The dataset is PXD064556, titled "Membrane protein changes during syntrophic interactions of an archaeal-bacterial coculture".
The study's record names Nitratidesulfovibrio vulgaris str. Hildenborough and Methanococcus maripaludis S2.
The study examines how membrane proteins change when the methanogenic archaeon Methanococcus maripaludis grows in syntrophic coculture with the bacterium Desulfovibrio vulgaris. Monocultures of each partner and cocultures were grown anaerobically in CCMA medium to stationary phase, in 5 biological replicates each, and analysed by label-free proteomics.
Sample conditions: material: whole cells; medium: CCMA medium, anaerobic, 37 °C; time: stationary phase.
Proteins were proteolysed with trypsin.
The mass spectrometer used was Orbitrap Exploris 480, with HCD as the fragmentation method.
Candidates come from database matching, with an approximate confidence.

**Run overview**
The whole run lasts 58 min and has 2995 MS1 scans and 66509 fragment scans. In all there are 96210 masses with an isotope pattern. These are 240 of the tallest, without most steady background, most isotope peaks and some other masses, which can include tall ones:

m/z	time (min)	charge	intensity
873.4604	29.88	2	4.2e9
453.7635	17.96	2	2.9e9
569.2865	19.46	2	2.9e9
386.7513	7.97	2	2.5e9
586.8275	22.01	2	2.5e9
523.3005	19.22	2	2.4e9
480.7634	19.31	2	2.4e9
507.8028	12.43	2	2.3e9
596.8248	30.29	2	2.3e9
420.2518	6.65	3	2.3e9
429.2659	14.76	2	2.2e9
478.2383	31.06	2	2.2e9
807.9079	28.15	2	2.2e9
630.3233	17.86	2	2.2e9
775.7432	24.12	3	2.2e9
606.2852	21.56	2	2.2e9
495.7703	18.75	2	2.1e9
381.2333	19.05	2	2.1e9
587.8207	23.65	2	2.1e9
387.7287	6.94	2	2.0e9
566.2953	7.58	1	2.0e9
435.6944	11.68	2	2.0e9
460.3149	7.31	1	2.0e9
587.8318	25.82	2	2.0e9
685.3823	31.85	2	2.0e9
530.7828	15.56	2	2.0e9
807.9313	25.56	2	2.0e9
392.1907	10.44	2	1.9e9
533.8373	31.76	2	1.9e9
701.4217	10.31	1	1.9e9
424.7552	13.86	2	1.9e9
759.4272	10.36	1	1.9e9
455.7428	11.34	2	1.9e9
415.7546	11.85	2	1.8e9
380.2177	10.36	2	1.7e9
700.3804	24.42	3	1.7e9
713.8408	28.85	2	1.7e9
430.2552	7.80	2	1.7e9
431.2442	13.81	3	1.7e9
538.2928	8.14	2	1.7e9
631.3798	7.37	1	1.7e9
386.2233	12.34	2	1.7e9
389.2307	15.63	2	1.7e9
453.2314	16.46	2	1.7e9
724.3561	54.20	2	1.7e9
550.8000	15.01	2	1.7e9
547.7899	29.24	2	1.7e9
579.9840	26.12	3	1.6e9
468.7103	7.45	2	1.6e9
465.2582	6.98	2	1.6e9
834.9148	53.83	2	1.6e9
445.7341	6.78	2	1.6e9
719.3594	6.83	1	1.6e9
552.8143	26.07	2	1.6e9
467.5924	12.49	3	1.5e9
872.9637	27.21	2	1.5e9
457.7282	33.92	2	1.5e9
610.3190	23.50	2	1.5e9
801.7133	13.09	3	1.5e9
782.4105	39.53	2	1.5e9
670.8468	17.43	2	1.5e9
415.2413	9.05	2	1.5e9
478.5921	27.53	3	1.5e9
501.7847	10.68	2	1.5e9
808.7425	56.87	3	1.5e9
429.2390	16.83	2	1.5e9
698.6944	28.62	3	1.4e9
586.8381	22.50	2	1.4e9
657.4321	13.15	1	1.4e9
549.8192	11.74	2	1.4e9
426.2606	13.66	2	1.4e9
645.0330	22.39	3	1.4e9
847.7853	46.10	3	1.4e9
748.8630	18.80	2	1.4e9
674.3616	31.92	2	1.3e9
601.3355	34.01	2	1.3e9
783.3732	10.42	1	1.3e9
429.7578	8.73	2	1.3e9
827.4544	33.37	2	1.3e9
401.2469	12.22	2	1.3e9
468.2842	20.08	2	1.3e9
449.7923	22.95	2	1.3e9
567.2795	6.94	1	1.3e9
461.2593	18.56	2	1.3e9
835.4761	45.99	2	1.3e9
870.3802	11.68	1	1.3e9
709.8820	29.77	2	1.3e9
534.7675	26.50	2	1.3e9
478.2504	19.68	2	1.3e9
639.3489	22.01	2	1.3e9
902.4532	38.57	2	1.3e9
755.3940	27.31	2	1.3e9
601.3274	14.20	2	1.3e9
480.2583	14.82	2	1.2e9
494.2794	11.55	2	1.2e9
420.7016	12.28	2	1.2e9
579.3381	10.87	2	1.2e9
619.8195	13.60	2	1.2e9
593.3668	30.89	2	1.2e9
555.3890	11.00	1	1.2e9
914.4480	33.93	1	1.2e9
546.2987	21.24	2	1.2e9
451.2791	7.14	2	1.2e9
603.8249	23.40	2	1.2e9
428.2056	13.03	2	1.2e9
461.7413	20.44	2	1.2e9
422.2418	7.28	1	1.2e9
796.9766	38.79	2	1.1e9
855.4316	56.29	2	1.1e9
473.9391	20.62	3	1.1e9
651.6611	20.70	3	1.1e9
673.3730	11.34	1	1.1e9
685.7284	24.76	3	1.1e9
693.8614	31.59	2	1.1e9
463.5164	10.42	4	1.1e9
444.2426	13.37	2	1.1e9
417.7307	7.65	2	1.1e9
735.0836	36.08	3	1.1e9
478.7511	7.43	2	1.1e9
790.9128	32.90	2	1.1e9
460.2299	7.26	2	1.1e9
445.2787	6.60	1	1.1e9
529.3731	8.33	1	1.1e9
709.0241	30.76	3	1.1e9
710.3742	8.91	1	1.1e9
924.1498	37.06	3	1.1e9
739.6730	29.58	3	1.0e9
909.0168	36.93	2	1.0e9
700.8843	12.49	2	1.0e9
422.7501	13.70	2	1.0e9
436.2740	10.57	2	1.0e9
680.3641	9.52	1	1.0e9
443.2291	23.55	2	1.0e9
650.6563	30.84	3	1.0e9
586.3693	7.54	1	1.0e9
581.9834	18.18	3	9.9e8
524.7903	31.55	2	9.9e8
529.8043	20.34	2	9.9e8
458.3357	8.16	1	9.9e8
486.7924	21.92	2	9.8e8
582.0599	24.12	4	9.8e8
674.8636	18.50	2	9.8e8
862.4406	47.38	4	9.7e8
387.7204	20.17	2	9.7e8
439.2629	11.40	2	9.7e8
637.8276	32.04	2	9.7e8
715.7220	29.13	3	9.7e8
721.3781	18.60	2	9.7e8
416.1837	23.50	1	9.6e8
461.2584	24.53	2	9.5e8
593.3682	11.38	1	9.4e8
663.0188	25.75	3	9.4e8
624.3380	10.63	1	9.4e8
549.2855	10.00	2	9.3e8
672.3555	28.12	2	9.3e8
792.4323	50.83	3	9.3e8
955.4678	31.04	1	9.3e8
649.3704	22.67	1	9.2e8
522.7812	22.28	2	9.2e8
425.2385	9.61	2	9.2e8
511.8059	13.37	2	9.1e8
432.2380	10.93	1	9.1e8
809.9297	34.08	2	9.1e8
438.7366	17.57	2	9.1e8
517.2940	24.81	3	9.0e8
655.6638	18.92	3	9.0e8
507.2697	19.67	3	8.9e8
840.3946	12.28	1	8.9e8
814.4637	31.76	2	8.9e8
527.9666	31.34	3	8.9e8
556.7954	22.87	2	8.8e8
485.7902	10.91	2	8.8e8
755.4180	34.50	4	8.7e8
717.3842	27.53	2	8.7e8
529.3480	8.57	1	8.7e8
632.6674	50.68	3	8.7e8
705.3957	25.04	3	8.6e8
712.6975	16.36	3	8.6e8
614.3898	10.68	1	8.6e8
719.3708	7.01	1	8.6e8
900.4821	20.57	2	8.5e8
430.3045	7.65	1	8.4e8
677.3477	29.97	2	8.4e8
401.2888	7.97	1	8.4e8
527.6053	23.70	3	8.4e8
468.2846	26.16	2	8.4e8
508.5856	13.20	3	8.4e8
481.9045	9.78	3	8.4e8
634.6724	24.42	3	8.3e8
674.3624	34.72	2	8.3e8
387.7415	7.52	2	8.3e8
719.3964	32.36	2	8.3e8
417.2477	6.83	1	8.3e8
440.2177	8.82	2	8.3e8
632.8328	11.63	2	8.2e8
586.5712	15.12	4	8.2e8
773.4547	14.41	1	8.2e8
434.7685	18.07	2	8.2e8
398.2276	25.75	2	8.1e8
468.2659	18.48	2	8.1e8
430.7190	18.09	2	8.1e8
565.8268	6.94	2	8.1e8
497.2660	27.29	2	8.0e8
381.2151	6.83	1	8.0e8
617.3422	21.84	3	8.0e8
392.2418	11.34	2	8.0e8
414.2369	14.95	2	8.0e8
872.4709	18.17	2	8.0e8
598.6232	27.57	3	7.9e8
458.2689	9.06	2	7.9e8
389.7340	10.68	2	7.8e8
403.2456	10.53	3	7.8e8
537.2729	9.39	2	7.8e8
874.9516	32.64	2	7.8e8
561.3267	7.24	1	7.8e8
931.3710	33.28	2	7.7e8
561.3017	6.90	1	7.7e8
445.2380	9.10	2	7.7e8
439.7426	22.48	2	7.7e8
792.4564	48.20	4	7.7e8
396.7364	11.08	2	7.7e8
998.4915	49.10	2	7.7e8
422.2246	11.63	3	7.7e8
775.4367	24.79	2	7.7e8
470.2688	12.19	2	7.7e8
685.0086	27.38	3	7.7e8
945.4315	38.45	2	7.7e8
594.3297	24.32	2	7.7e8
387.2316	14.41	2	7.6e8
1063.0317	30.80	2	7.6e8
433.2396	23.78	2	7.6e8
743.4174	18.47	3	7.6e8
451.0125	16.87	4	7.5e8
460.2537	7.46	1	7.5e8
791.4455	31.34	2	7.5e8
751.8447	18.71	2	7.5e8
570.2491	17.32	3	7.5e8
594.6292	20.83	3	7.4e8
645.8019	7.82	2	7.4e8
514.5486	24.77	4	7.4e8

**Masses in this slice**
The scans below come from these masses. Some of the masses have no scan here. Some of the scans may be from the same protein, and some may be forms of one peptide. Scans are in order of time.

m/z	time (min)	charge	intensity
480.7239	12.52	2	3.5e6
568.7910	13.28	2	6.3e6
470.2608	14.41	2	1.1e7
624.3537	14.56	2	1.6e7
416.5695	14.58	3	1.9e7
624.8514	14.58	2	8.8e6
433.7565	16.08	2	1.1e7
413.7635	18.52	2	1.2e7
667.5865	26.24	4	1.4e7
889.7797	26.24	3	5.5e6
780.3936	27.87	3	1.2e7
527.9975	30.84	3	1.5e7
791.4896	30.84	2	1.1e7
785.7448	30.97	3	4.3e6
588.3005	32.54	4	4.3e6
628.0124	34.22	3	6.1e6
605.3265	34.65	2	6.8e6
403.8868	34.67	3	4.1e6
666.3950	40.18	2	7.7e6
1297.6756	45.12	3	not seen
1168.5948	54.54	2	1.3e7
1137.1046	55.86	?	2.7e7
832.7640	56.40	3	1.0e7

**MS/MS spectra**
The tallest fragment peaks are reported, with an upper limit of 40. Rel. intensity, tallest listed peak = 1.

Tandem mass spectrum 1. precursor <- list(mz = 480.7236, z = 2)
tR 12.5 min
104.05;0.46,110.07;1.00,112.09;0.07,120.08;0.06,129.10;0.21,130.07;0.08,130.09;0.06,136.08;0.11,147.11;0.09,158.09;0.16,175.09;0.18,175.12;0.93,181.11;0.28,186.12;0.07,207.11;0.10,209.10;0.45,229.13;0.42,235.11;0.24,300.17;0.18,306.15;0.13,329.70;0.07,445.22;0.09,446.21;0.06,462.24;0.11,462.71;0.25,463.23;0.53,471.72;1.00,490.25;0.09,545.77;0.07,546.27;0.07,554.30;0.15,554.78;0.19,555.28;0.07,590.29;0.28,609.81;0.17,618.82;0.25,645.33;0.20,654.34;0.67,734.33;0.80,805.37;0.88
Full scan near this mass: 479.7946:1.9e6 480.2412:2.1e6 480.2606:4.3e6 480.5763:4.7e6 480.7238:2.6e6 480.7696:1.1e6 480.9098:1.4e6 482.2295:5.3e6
Fragment ions: no ion series assigned
Putative peptide: unknown

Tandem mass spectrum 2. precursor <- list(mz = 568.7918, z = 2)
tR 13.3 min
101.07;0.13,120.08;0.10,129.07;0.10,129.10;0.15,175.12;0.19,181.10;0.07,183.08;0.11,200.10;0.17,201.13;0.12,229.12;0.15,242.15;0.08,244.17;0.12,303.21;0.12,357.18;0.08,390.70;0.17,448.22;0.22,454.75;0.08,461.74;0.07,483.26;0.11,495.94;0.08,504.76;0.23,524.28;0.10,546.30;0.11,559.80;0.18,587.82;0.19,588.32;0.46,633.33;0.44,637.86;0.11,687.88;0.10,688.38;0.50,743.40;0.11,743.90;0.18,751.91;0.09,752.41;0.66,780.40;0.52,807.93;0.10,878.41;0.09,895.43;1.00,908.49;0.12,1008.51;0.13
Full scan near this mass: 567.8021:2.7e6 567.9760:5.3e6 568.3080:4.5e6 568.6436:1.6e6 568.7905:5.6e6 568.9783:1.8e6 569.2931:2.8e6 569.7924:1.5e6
Fragment ions:
mz,ion
175.12,y1
303.21,y2
546.30,y4
633.33,y5
780.40,y6
390.70,y6 2+
895.43,y7
448.22,y7 2+
1008.51,y8
504.76,y8 2+
129.07,b2
242.15,b3
357.18,b4
878.41,y7-NH3
101.07,a2
201.13,ID-CO internal
229.12,ID internal
120.08,imm. F
Putative peptide: GAIDFSNEKR 99%
From: dUTP diphosphatase (dut, Q6LYB6, Methanococcus maripaludis)

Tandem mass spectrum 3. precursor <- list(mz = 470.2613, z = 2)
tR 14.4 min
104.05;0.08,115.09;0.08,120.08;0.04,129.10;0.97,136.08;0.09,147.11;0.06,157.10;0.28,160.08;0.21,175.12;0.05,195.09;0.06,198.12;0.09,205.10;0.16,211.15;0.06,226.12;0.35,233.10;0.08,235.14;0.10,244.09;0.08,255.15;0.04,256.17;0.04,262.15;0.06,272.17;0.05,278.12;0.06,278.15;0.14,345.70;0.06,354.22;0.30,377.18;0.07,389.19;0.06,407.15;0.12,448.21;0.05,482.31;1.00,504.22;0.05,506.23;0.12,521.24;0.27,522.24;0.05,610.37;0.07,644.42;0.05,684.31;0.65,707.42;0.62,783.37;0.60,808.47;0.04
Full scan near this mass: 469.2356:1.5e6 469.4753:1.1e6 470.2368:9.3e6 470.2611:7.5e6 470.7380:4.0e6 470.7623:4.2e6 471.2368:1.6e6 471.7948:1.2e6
Fragment ions:
mz,ion
175.12,y1
272.17,y2
482.31,y4
610.37,y5
707.42,y6
354.22,y6 2+
808.47,y7
233.10,b2
255.15,y2-NH3
345.70,y6-NH3 2+
205.10,a2
104.05,imm. M
Putative peptide: MTPQPLPR 99%
From: Radical SAM domain protein (DVU_3009, Q726U7, Nitratidesulfovibrio vulgaris)
Another precursor seems to contribute: GVVYNEMK (2+, m/z 470.24): y1 147.11, b2 157.10, b3 256.17, y2 278.15, y4 521.24, y5 684.31, y6 783.37

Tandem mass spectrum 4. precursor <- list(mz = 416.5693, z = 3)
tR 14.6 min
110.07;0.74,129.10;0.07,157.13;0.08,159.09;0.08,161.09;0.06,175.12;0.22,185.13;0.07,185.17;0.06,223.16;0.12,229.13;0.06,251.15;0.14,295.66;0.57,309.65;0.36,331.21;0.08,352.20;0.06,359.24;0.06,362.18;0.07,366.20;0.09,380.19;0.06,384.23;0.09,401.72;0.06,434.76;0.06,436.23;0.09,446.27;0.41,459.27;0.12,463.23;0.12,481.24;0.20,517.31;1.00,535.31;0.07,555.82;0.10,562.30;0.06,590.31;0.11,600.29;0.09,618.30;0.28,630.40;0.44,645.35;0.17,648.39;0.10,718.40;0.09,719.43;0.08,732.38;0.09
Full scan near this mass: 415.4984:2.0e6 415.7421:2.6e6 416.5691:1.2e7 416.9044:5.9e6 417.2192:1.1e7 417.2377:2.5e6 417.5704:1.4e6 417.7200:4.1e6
Fragment ions:
mz,ion
175.12,y1
359.24,y3
446.27,y4
517.31,y5
630.40,y6
384.23,y7 2+
434.76,y8 2+
555.82,y10 2+
251.15,b2
380.19,b3
481.24,b4
618.30,b5
309.65,b5 2+
366.20,b6 2+
401.72,b7 2+
229.13,y2-NH3
362.18,b3-H2O
463.23,b4-H2O
600.29,b5-H2O
223.16,a2
352.20,a3
590.31,a5
157.13,LA-CO internal
185.13,LA internal
110.07,imm. H
Putative peptide: HLETHLASLAR 99%
From: Radical SAM domain protein (DVU_3009, Q726U7, Nitratidesulfovibrio vulgaris)
Another precursor seems to contribute: TSWQGVR (2+, m/z 417.22): y3 331.21, y4 459.27, y5 645.35, y6 732.38

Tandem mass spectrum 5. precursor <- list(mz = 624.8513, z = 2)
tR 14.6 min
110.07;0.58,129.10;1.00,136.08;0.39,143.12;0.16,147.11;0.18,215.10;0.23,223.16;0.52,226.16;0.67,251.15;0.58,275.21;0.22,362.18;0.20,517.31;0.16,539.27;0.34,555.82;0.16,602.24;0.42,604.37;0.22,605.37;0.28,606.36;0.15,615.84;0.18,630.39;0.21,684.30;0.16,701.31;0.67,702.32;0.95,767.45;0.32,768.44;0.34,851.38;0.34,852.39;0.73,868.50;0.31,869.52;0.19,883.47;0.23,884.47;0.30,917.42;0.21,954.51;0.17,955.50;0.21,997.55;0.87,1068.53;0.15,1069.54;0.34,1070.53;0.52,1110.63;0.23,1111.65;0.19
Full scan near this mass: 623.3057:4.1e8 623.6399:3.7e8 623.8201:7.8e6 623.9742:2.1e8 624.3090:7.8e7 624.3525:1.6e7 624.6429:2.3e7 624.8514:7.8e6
Fragment ions:
mz,ion
517.31,y5
630.39,y6
767.45,y7
868.50,y8
997.55,y9
1110.63,y10
555.82,y10 2+
251.15,b2
362.18,b3-H2O
223.16,a2
615.84,parent-NH3 2+
110.07,imm. H
Putative peptide: HLETHLASLAR with an M+1 precursor 99%
From: Radical SAM domain protein (DVU_3009, Q726U7, Nitratidesulfovibrio vulgaris)

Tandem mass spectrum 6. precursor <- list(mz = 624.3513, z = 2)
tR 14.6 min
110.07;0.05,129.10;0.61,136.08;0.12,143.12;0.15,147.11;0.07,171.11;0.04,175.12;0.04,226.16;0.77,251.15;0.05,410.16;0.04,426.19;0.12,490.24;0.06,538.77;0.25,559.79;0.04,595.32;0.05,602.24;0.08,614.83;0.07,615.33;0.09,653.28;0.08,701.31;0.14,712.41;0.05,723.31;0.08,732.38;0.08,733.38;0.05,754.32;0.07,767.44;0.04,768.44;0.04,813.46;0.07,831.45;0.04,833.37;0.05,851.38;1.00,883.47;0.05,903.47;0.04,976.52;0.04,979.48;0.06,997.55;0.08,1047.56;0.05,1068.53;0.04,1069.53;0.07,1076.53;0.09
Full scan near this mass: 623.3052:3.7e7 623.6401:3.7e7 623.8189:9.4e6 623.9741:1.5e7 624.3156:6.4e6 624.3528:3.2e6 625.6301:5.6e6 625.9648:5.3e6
Fragment ions:
mz,ion
175.12,y1
767.44,y7
997.55,y9
251.15,b2
615.33,parent-H2O 2+
110.07,imm. H
Putative peptide: HLETHLASLAR 90%
From: Radical SAM domain protein (DVU_3009, Q726U7, Nitratidesulfovibrio vulgaris)
Another precursor seems to contribute: QAAYTTVISHR (2+, m/z 623.83): y6 712.41, y7 813.46, y8 976.52, y9 1047.56

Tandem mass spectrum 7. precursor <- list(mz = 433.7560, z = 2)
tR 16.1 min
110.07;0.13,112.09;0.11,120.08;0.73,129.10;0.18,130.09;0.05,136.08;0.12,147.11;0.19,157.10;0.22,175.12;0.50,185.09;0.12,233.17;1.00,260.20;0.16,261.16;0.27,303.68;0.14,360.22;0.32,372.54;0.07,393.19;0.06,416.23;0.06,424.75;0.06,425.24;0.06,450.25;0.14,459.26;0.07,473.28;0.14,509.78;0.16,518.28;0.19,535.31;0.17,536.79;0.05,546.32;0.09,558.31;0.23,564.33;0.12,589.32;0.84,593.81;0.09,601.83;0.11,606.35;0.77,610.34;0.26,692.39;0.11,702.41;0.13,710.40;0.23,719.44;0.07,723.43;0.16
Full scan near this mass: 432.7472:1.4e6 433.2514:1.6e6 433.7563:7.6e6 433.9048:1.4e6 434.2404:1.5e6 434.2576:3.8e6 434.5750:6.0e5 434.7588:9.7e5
Fragment ions:
mz,ion
175.12,y1
535.31,y4
606.35,y5
303.68,y5 2+
719.44,y6
360.22,y6 2+
261.16,b2
692.39,b6
589.32,y5-NH3
702.41,y6-NH3
233.17,a2
424.75,parent-H2O 2+
425.24,parent-NH3 2+
112.09,imm. R-NH3
120.08,imm. F
Putative peptide: FIAGFRR 98%
From: Carbonic anhydrase (cynT, Q72B61, Nitratidesulfovibrio vulgaris)

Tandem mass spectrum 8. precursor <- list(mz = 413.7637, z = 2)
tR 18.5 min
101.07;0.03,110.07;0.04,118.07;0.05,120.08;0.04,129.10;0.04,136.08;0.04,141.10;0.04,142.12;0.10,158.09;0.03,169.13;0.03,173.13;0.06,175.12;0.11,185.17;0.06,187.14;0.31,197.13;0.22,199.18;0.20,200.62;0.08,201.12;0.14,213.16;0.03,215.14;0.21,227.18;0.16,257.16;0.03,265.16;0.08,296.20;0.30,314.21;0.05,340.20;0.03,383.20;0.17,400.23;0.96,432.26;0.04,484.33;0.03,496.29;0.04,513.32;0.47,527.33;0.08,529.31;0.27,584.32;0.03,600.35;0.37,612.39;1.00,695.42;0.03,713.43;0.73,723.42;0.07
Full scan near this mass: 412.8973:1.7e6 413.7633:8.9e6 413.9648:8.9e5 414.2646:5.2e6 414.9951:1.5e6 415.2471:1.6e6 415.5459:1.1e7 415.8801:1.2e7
Fragment ions:
mz,ion
175.12,y1
400.23,y4
200.62,y4 2+
513.32,y5
257.16,y5 2+
612.39,y6
713.43,y7
215.14,b2
314.21,b3
158.09,y1-NH3
383.20,y4-NH3
496.29,y5-NH3
695.42,y7-H2O
197.13,b2-H2O
296.20,b3-H2O
187.14,a2
173.13,TV-CO internal
185.17,VL-CO internal
201.12,TV internal
213.16,VL internal
Putative peptide: ITVLPGAR 99%
From: mannose-1-phosphate guanylyltransferase (DVU_0697, Q72E81, Nitratidesulfovibrio vulgaris)

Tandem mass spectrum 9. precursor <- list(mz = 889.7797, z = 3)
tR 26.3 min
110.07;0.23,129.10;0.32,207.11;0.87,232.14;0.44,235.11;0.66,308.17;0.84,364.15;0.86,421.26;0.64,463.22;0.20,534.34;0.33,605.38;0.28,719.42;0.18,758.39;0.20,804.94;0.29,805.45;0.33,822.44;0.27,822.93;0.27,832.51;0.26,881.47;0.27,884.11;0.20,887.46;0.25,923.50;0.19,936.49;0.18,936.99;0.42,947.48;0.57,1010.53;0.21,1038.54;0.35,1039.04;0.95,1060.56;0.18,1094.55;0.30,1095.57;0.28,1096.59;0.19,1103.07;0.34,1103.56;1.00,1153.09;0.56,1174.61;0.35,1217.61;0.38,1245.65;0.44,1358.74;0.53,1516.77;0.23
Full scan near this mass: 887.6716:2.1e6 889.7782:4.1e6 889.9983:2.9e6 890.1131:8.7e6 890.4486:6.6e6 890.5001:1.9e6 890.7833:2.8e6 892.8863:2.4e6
Fragment ions:
mz,ion
232.14,y2
822.44,y7
923.50,y8
758.39,y14 2+
936.49,y17 2+
1038.54,y19 2+
235.11,b2
364.15,b3
463.22,b4
1094.55,y20-NH3 2+
207.11,a2
884.11,parent-NH3 3+
110.07,imm. H
Putative peptide: SFEVEGFVEKPDHATATAYLKDGR 90%
From: mannose-1-phosphate guanylyltransferase (DVU_0697, Q72E81, Nitratidesulfovibrio vulgaris)

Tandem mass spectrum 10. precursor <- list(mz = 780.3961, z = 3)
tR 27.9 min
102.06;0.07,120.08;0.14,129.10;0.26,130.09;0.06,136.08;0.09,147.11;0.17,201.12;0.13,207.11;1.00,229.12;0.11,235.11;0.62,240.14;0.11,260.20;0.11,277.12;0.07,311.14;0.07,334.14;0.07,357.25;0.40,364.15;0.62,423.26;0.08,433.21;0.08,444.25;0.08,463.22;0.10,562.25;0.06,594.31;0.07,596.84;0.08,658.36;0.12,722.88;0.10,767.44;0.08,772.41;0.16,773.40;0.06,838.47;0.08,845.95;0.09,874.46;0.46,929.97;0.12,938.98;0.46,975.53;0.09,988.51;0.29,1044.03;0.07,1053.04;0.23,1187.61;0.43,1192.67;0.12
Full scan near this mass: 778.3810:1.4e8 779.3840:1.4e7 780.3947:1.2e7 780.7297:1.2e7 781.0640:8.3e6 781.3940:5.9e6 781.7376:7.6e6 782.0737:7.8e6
Relative to scan 9, the neutral mass is about 328.15 Da lighter. The peaks in common include that scan's b2, b3 and b4. Shifted by that mass, divided by the ion's charge: scan 9's y14 2+ to 594.31 (y11 2+ here), y17 2+ to 772.41 (y14 2+ here), y19 2+ to 874.46 (y16 2+ here).
Fragment ions:
mz,ion
147.11,y1
260.20,y2
423.26,y3
767.44,y7
838.47,y8
975.53,y9
1187.61,y11
594.31,y11 2+
658.36,y12 2+
722.88,y13 2+
772.41,y14 2+
845.95,y15 2+
874.46,y16 2+
938.98,y17 2+
988.51,y18 2+
1053.04,y19 2+
235.11,b2
364.15,b3
463.22,b4
129.10,y1-H2O
130.09,y1-NH3
929.97,y17-H2O 2+
1044.03,y19-H2O 2+
207.11,a2
201.12,EV-CO internal
229.12,EV internal
277.12,FE internal
334.14,EGF internal
433.21,VEGF internal
102.06,imm. E
120.08,imm. F
136.08,imm. Y
Putative peptide: SFEVEGFVEKPDHATATAYLK 99%
From: mannose-1-phosphate guanylyltransferase (DVU_0697, Q72E81, Nitratidesulfovibrio vulgaris)

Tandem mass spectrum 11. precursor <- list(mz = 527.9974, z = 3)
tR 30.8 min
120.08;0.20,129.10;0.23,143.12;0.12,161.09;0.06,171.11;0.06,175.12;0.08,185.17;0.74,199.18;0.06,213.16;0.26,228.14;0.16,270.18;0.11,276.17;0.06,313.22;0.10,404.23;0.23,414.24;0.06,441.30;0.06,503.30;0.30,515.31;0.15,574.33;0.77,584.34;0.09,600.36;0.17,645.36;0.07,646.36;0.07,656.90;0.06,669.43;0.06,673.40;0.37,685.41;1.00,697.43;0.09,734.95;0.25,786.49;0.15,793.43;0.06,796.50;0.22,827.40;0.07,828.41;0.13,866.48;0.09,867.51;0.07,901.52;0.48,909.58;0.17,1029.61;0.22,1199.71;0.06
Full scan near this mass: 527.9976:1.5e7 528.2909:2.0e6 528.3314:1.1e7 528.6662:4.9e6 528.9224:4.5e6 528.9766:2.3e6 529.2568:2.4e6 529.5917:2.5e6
Fragment ions:
mz,ion
175.12,y1
276.17,y2
404.23,y3
503.30,y4
574.33,y5
673.40,y6
786.49,y7
901.52,y8
1029.61,y9
515.31,y9 2+
1199.71,y11
600.36,y11 2+
656.90,y12 2+
685.41,y13 2+
734.95,y14 2+
213.16,b2
270.18,b3
796.50,b8
909.58,b9
185.17,a2
143.12,GI-CO internal
171.11,GI internal
228.14,VQ internal
414.24,GLKD internal
Putative peptide: LVGIGLKDIVAVQTR 99%
From: mannose-1-phosphate guanylyltransferase (DVU_0697, Q72E81, Nitratidesulfovibrio vulgaris)

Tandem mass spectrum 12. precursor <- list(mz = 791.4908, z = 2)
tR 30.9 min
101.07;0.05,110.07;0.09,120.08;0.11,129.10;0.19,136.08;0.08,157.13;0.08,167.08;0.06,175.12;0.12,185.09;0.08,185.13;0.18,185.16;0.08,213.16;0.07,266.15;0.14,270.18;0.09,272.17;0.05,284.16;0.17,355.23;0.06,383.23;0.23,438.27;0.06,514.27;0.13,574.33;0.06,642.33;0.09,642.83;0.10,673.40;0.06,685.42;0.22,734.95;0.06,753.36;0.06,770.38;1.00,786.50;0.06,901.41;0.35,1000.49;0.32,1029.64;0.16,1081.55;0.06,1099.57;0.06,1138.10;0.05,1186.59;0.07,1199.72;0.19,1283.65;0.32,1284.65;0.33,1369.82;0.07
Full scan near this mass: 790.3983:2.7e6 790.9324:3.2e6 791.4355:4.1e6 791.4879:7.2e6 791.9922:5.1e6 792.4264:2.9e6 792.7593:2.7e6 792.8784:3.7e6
Same neutral mass as scan 11, at another charge and at about the same time. The peaks in common include that scan's b3, y1, y5, y6, y7, y11, y13 2+ and y14 2+.
Fragment ions:
mz,ion
175.12,y1
574.33,y5
673.40,y6
786.50,y7
1199.72,y11
1369.82,y13
685.42,y13 2+
734.95,y14 2+
213.16,b2
270.18,b3
185.16,a2
101.07,imm. Q
Putative peptide: LVGIGLKDIVAVQTR 99%
From: mannose-1-phosphate guanylyltransferase (DVU_0697, Q72E81, Nitratidesulfovibrio vulgaris)

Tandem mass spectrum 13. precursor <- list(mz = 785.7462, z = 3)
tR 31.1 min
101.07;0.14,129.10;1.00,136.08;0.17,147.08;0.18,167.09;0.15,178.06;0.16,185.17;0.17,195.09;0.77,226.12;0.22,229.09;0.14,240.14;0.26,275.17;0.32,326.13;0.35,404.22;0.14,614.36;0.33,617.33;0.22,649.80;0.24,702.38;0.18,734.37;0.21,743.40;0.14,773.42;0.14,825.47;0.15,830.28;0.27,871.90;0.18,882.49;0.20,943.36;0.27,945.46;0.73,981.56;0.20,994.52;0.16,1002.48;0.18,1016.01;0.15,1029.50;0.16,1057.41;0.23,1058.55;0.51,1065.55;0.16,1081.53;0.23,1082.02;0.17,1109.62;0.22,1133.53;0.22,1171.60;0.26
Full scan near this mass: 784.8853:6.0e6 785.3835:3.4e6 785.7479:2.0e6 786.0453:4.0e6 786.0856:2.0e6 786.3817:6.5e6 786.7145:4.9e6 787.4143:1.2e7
Fragment ions:
mz,ion
275.17,y2
617.33,y6
1002.48,y9
1133.53,y10
825.47,b7
882.49,b8
981.56,b9
1109.62,b10
129.10,y1-H2O
101.07,imm. Q
Putative peptide: LRPDFPVGVQIMEQQGGEVQK 90%
From: Radical SAM domain protein (DVU_3009, Q726U7, Nitratidesulfovibrio vulgaris)
Another precursor seems to contribute: GHMMEEDINKILSDEPIEKQ (3+, m/z 786.05): y1 147.08, b2 195.09, b3 326.13, y3 404.22, y5 614.36, y6 743.40, b7 830.28, b8 943.36, y8 945.46, b9 1057.41

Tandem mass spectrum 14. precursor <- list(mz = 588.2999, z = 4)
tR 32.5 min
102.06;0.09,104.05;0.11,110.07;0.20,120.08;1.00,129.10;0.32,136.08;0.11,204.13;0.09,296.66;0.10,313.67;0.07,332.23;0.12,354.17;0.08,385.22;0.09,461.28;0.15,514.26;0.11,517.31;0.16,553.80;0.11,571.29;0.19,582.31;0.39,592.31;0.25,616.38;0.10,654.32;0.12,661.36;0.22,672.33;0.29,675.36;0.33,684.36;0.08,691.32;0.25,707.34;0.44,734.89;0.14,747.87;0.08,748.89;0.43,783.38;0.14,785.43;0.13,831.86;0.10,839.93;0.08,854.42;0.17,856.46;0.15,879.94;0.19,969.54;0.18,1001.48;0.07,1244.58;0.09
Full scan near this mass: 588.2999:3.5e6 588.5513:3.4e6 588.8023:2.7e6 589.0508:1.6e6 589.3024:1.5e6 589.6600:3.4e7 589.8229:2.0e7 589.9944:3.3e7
Fragment ions:
mz,ion
204.13,y2
332.23,y3
461.28,y4
592.31,y5
296.66,y5 2+
707.34,y6
354.17,y6 2+
854.42,y7
1001.48,y8
1244.58,y10
691.32,y11 2+
747.87,y12 2+
783.38,y13 2+
839.93,y14 2+
385.22,b3
514.26,b4
571.29,b5
672.33,b6
856.46,b8
969.54,b9
553.80,b10 2+
582.31,b11 2+
675.36,b12 2+
748.89,b13 2+
879.94,b15 2+
129.10,y1-H2O
654.32,b6-H2O
102.06,imm. E
104.05,imm. M
110.07,imm. H
120.08,imm. F
Putative peptide: RVEEGTLALHGWFFDMEKGK 99%
From: Carbonic anhydrase (cynT, Q72B61, Nitratidesulfovibrio vulgaris)

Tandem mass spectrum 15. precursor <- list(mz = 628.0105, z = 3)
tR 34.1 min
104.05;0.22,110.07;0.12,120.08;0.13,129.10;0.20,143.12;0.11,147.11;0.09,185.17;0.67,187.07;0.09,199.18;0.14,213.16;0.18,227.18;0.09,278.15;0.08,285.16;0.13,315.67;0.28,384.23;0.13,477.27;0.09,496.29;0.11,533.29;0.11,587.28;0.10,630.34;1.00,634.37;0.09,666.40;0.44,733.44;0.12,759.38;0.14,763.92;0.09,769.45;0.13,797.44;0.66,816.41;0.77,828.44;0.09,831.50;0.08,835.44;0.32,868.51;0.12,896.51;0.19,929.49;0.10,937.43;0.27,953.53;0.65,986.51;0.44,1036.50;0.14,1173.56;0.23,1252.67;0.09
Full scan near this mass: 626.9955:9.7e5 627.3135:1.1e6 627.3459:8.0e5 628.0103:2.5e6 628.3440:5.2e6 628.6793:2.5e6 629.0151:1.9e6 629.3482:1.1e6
Fragment ions:
mz,ion
533.29,y4
630.34,y5
315.67,y5 2+
759.38,y6
816.41,y7
929.49,y8
986.51,y9
496.29,b4
666.40,b6
797.44,b7
896.51,b8
953.53,b9
477.27,b9 2+
1252.67,b12
769.45,a7
868.51,a8
187.07,GE internal
104.05,imm. M
Putative peptide: RLPEIGMVGLGEPMLNR 99%
From: Radical SAM domain protein (DVU_3009, Q726U7, Nitratidesulfovibrio vulgaris)

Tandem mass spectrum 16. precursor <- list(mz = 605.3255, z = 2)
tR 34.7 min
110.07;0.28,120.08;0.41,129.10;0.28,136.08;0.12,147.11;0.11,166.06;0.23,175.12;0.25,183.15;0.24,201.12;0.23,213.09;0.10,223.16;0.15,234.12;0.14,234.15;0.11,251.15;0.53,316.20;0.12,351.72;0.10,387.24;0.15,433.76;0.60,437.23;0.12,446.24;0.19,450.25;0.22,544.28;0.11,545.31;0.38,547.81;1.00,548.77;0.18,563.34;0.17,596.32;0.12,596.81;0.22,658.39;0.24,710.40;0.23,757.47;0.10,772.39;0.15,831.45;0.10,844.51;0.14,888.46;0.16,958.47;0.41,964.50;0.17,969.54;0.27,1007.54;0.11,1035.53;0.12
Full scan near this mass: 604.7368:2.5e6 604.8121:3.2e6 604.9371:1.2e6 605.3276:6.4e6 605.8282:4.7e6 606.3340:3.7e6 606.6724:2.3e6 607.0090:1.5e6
Fragment ions:
mz,ion
175.12,y1
450.25,y4
563.34,y5
710.40,y6
433.76,y7 2+
547.81,y9 2+
831.45,b7
888.46,b8
1035.53,b9
964.50,y8-NH3
201.12,a2
1007.54,a9
596.32,parent-H2O 2+
596.81,parent-NH3 2+
120.08,imm. F
Putative peptide: DLDRFIAGFR 99%
From: Carbonic anhydrase (cynT, Q72B61, Nitratidesulfovibrio vulgaris)

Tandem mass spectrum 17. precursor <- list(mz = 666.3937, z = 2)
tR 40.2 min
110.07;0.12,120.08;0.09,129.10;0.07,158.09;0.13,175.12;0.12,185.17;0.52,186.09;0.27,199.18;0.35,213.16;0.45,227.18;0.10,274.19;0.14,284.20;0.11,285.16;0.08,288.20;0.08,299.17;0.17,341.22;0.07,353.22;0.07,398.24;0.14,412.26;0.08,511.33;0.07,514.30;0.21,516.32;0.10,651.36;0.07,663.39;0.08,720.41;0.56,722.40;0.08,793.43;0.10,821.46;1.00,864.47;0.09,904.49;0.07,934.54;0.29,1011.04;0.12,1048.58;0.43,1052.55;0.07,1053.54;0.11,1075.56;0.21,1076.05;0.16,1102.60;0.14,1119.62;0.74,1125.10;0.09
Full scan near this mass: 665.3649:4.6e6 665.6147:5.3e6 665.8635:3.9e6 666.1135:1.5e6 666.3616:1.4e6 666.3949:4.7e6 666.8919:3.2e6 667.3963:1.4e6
Fragment ions:
mz,ion
175.12,y1
274.19,y2
516.32,y4
663.39,y5
720.41,y6
821.46,y7
934.54,y8
1048.58,y9
1119.62,y10
213.16,b2
284.20,b3
398.24,b4
511.33,b5
158.09,y1-NH3
1102.60,y10-NH3
185.17,a2
186.09,AN internal
299.17,LAN internal
120.08,imm. F
Putative peptide: VLANLTGFLEVR 99%
From: Radical SAM domain protein (DVU_3009, Q726U7, Nitratidesulfovibrio vulgaris)
Another precursor seems to contribute: LINAVENVVREQLQGMAAAHPELR (4+, m/z 665.36): b2 227.18, y2 288.20, b3 341.22, b4 412.26, y4 514.30, y6 722.40, y7 793.43, y8 864.47

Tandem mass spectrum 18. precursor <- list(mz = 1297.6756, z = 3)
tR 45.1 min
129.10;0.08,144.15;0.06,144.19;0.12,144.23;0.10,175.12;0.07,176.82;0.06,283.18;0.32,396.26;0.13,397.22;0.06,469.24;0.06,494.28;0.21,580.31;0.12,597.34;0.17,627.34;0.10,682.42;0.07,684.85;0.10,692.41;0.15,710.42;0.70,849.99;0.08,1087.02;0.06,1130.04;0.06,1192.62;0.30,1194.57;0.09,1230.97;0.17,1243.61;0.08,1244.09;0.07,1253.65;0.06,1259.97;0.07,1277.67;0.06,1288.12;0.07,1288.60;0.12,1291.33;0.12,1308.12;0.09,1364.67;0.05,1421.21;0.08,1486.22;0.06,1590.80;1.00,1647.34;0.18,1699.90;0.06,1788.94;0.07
Fragment ions:
mz,ion
175.12,y1
494.28,y4
627.34,y10 2+
684.85,y11 2+
1130.04,y19 2+
1243.61,y21 2+
1308.12,y22 2+
1364.67,y23 2+
1421.21,y24 2+
1590.80,y27 2+
1647.34,y28 2+
1192.62,y31 3+
469.24,b5
597.34,b6
710.42,b7
580.31,b6-NH3
692.41,b7-H2O
1291.33,parent-H2O 3+
283.18,PGK internal
396.26,PGKI internal
Putative peptide: LSNPGKIPLELIEVQSGPYLEEDDIVRFEDVYGR with an M+1 precursor 90%
From: mannose-1-phosphate guanylyltransferase (DVU_0697, Q72E81, Nitratidesulfovibrio vulgaris)

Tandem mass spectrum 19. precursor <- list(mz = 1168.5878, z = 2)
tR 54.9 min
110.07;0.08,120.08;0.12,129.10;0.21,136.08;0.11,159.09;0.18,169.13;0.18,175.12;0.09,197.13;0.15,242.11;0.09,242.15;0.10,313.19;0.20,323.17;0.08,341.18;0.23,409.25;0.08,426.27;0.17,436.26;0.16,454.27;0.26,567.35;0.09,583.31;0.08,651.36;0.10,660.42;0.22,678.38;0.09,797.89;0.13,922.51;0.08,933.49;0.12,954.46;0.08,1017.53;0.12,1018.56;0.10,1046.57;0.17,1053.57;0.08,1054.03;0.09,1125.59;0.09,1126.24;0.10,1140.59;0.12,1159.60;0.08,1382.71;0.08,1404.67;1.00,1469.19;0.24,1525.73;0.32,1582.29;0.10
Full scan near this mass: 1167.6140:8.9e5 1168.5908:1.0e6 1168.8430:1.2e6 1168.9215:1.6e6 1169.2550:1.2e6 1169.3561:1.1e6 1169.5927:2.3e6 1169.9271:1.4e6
Fragment ions: no ion series assigned
Putative peptide: no peptide assigned

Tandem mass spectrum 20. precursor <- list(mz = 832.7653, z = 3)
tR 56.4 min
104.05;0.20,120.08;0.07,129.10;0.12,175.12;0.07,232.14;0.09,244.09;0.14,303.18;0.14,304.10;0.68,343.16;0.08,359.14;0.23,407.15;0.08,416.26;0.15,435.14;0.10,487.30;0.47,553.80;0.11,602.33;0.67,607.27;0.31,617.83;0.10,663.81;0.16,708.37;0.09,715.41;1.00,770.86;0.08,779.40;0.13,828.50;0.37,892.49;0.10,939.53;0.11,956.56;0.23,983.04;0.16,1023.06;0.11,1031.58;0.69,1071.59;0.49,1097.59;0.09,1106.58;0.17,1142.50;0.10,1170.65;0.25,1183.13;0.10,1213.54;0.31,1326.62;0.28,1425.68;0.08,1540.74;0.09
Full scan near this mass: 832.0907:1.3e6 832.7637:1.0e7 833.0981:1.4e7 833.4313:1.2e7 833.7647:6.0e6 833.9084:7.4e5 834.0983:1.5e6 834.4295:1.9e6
Fragment ions:
mz,ion
175.12,y1
232.14,y2
303.18,y3
416.26,y4
487.30,y5
602.33,y6
715.41,y7
828.50,y8
956.56,y9
1071.59,y10
1170.65,y11
983.04,y18 2+
1031.58,y19 2+
1183.13,y22 2+
304.10,b3
435.14,b4
1142.50,b10
1213.54,b11
607.27,b11 2+
1326.62,b12
663.81,b12 2+
1425.68,b13
770.86,b14 2+
939.53,y9-NH3
1023.06,y19-NH3 2+
407.15,a4
244.09,DQ internal
343.16,VDQ internal
708.37,PPERLD internal
104.05,imm. M
Putative peptide: MGDMPPERLDAIVDQLLDALAGR 99%
From: Radical SAM domain protein (DVU_3009, Q726U7, Nitratidesulfovibrio vulgaris)

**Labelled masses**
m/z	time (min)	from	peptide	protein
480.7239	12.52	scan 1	no label	-
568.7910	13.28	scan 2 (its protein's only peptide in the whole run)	GAIDFSNEKR	dut (rests on one peptide)
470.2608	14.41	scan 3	MTPQPLPR	Radical SAM domain protein (Q726U7)
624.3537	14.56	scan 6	HLETHLASLAR	Radical SAM domain protein (Q726U7)
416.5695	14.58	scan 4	HLETHLASLAR	Radical SAM domain protein (Q726U7)
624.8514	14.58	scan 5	HLETHLASLAR with an M+1 precursor	Radical SAM domain protein (Q726U7)
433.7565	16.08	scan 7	FIAGFRR	cynT
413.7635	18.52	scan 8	ITVLPGAR	mannose-1-phosphate guanylyltransferase (Q72E81)
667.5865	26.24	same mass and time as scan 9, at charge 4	SFEVEGFVEKPDHATATAYLKDGR	mannose-1-phosphate guanylyltransferase (Q72E81)
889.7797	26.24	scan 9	SFEVEGFVEKPDHATATAYLKDGR	mannose-1-phosphate guanylyltransferase (Q72E81)
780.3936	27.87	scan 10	SFEVEGFVEKPDHATATAYLK	mannose-1-phosphate guanylyltransferase (Q72E81)
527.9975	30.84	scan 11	LVGIGLKDIVAVQTR	mannose-1-phosphate guanylyltransferase (Q72E81)
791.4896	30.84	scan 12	LVGIGLKDIVAVQTR	mannose-1-phosphate guanylyltransferase (Q72E81)
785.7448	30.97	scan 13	LRPDFPVGVQIMEQQGGEVQK	Radical SAM domain protein (Q726U7)
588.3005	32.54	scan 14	RVEEGTLALHGWFFDMEKGK	cynT
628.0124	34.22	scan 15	RLPEIGMVGLGEPMLNR	Radical SAM domain protein (Q726U7)
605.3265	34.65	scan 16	DLDRFIAGFR	cynT
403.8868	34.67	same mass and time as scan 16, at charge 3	DLDRFIAGFR	cynT
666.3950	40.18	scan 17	VLANLTGFLEVR	Radical SAM domain protein (Q726U7)
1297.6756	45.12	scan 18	LSNPGKIPLELIEVQSGPYLEEDDIVRFEDVYGR with an M+1 precursor	mannose-1-phosphate guanylyltransferase (Q72E81)
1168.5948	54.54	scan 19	no label	-
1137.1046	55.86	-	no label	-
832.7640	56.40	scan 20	MGDMPPERLDAIVDQLLDALAGR	Radical SAM domain protein (Q726U7)

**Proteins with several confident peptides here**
- Scans 3, 4, 5, 6, 13, 15, 17 and 20: 6 peptides of Radical SAM domain protein (DVU_3009, Q726U7, Nitratidesulfovibrio vulgaris). These scans cover residues 1-8, 36-86, 143-154 and 157-177 of its 327 residues.
- Scans 7, 14 and 16: 3 peptides of Carbonic anhydrase (cynT, Q72B61, Nitratidesulfovibrio vulgaris). These scans cover residues 36-46 and 207-226 of its 245 residues.
- Scans 8, 9, 10, 11, 12 and 18: 5 peptides of mannose-1-phosphate guanylyltransferase (DVU_0697, Q72E81, Nitratidesulfovibrio vulgaris). These scans cover residues 176-199, 312-326, 382-389 and 436-469 of its 472 residues.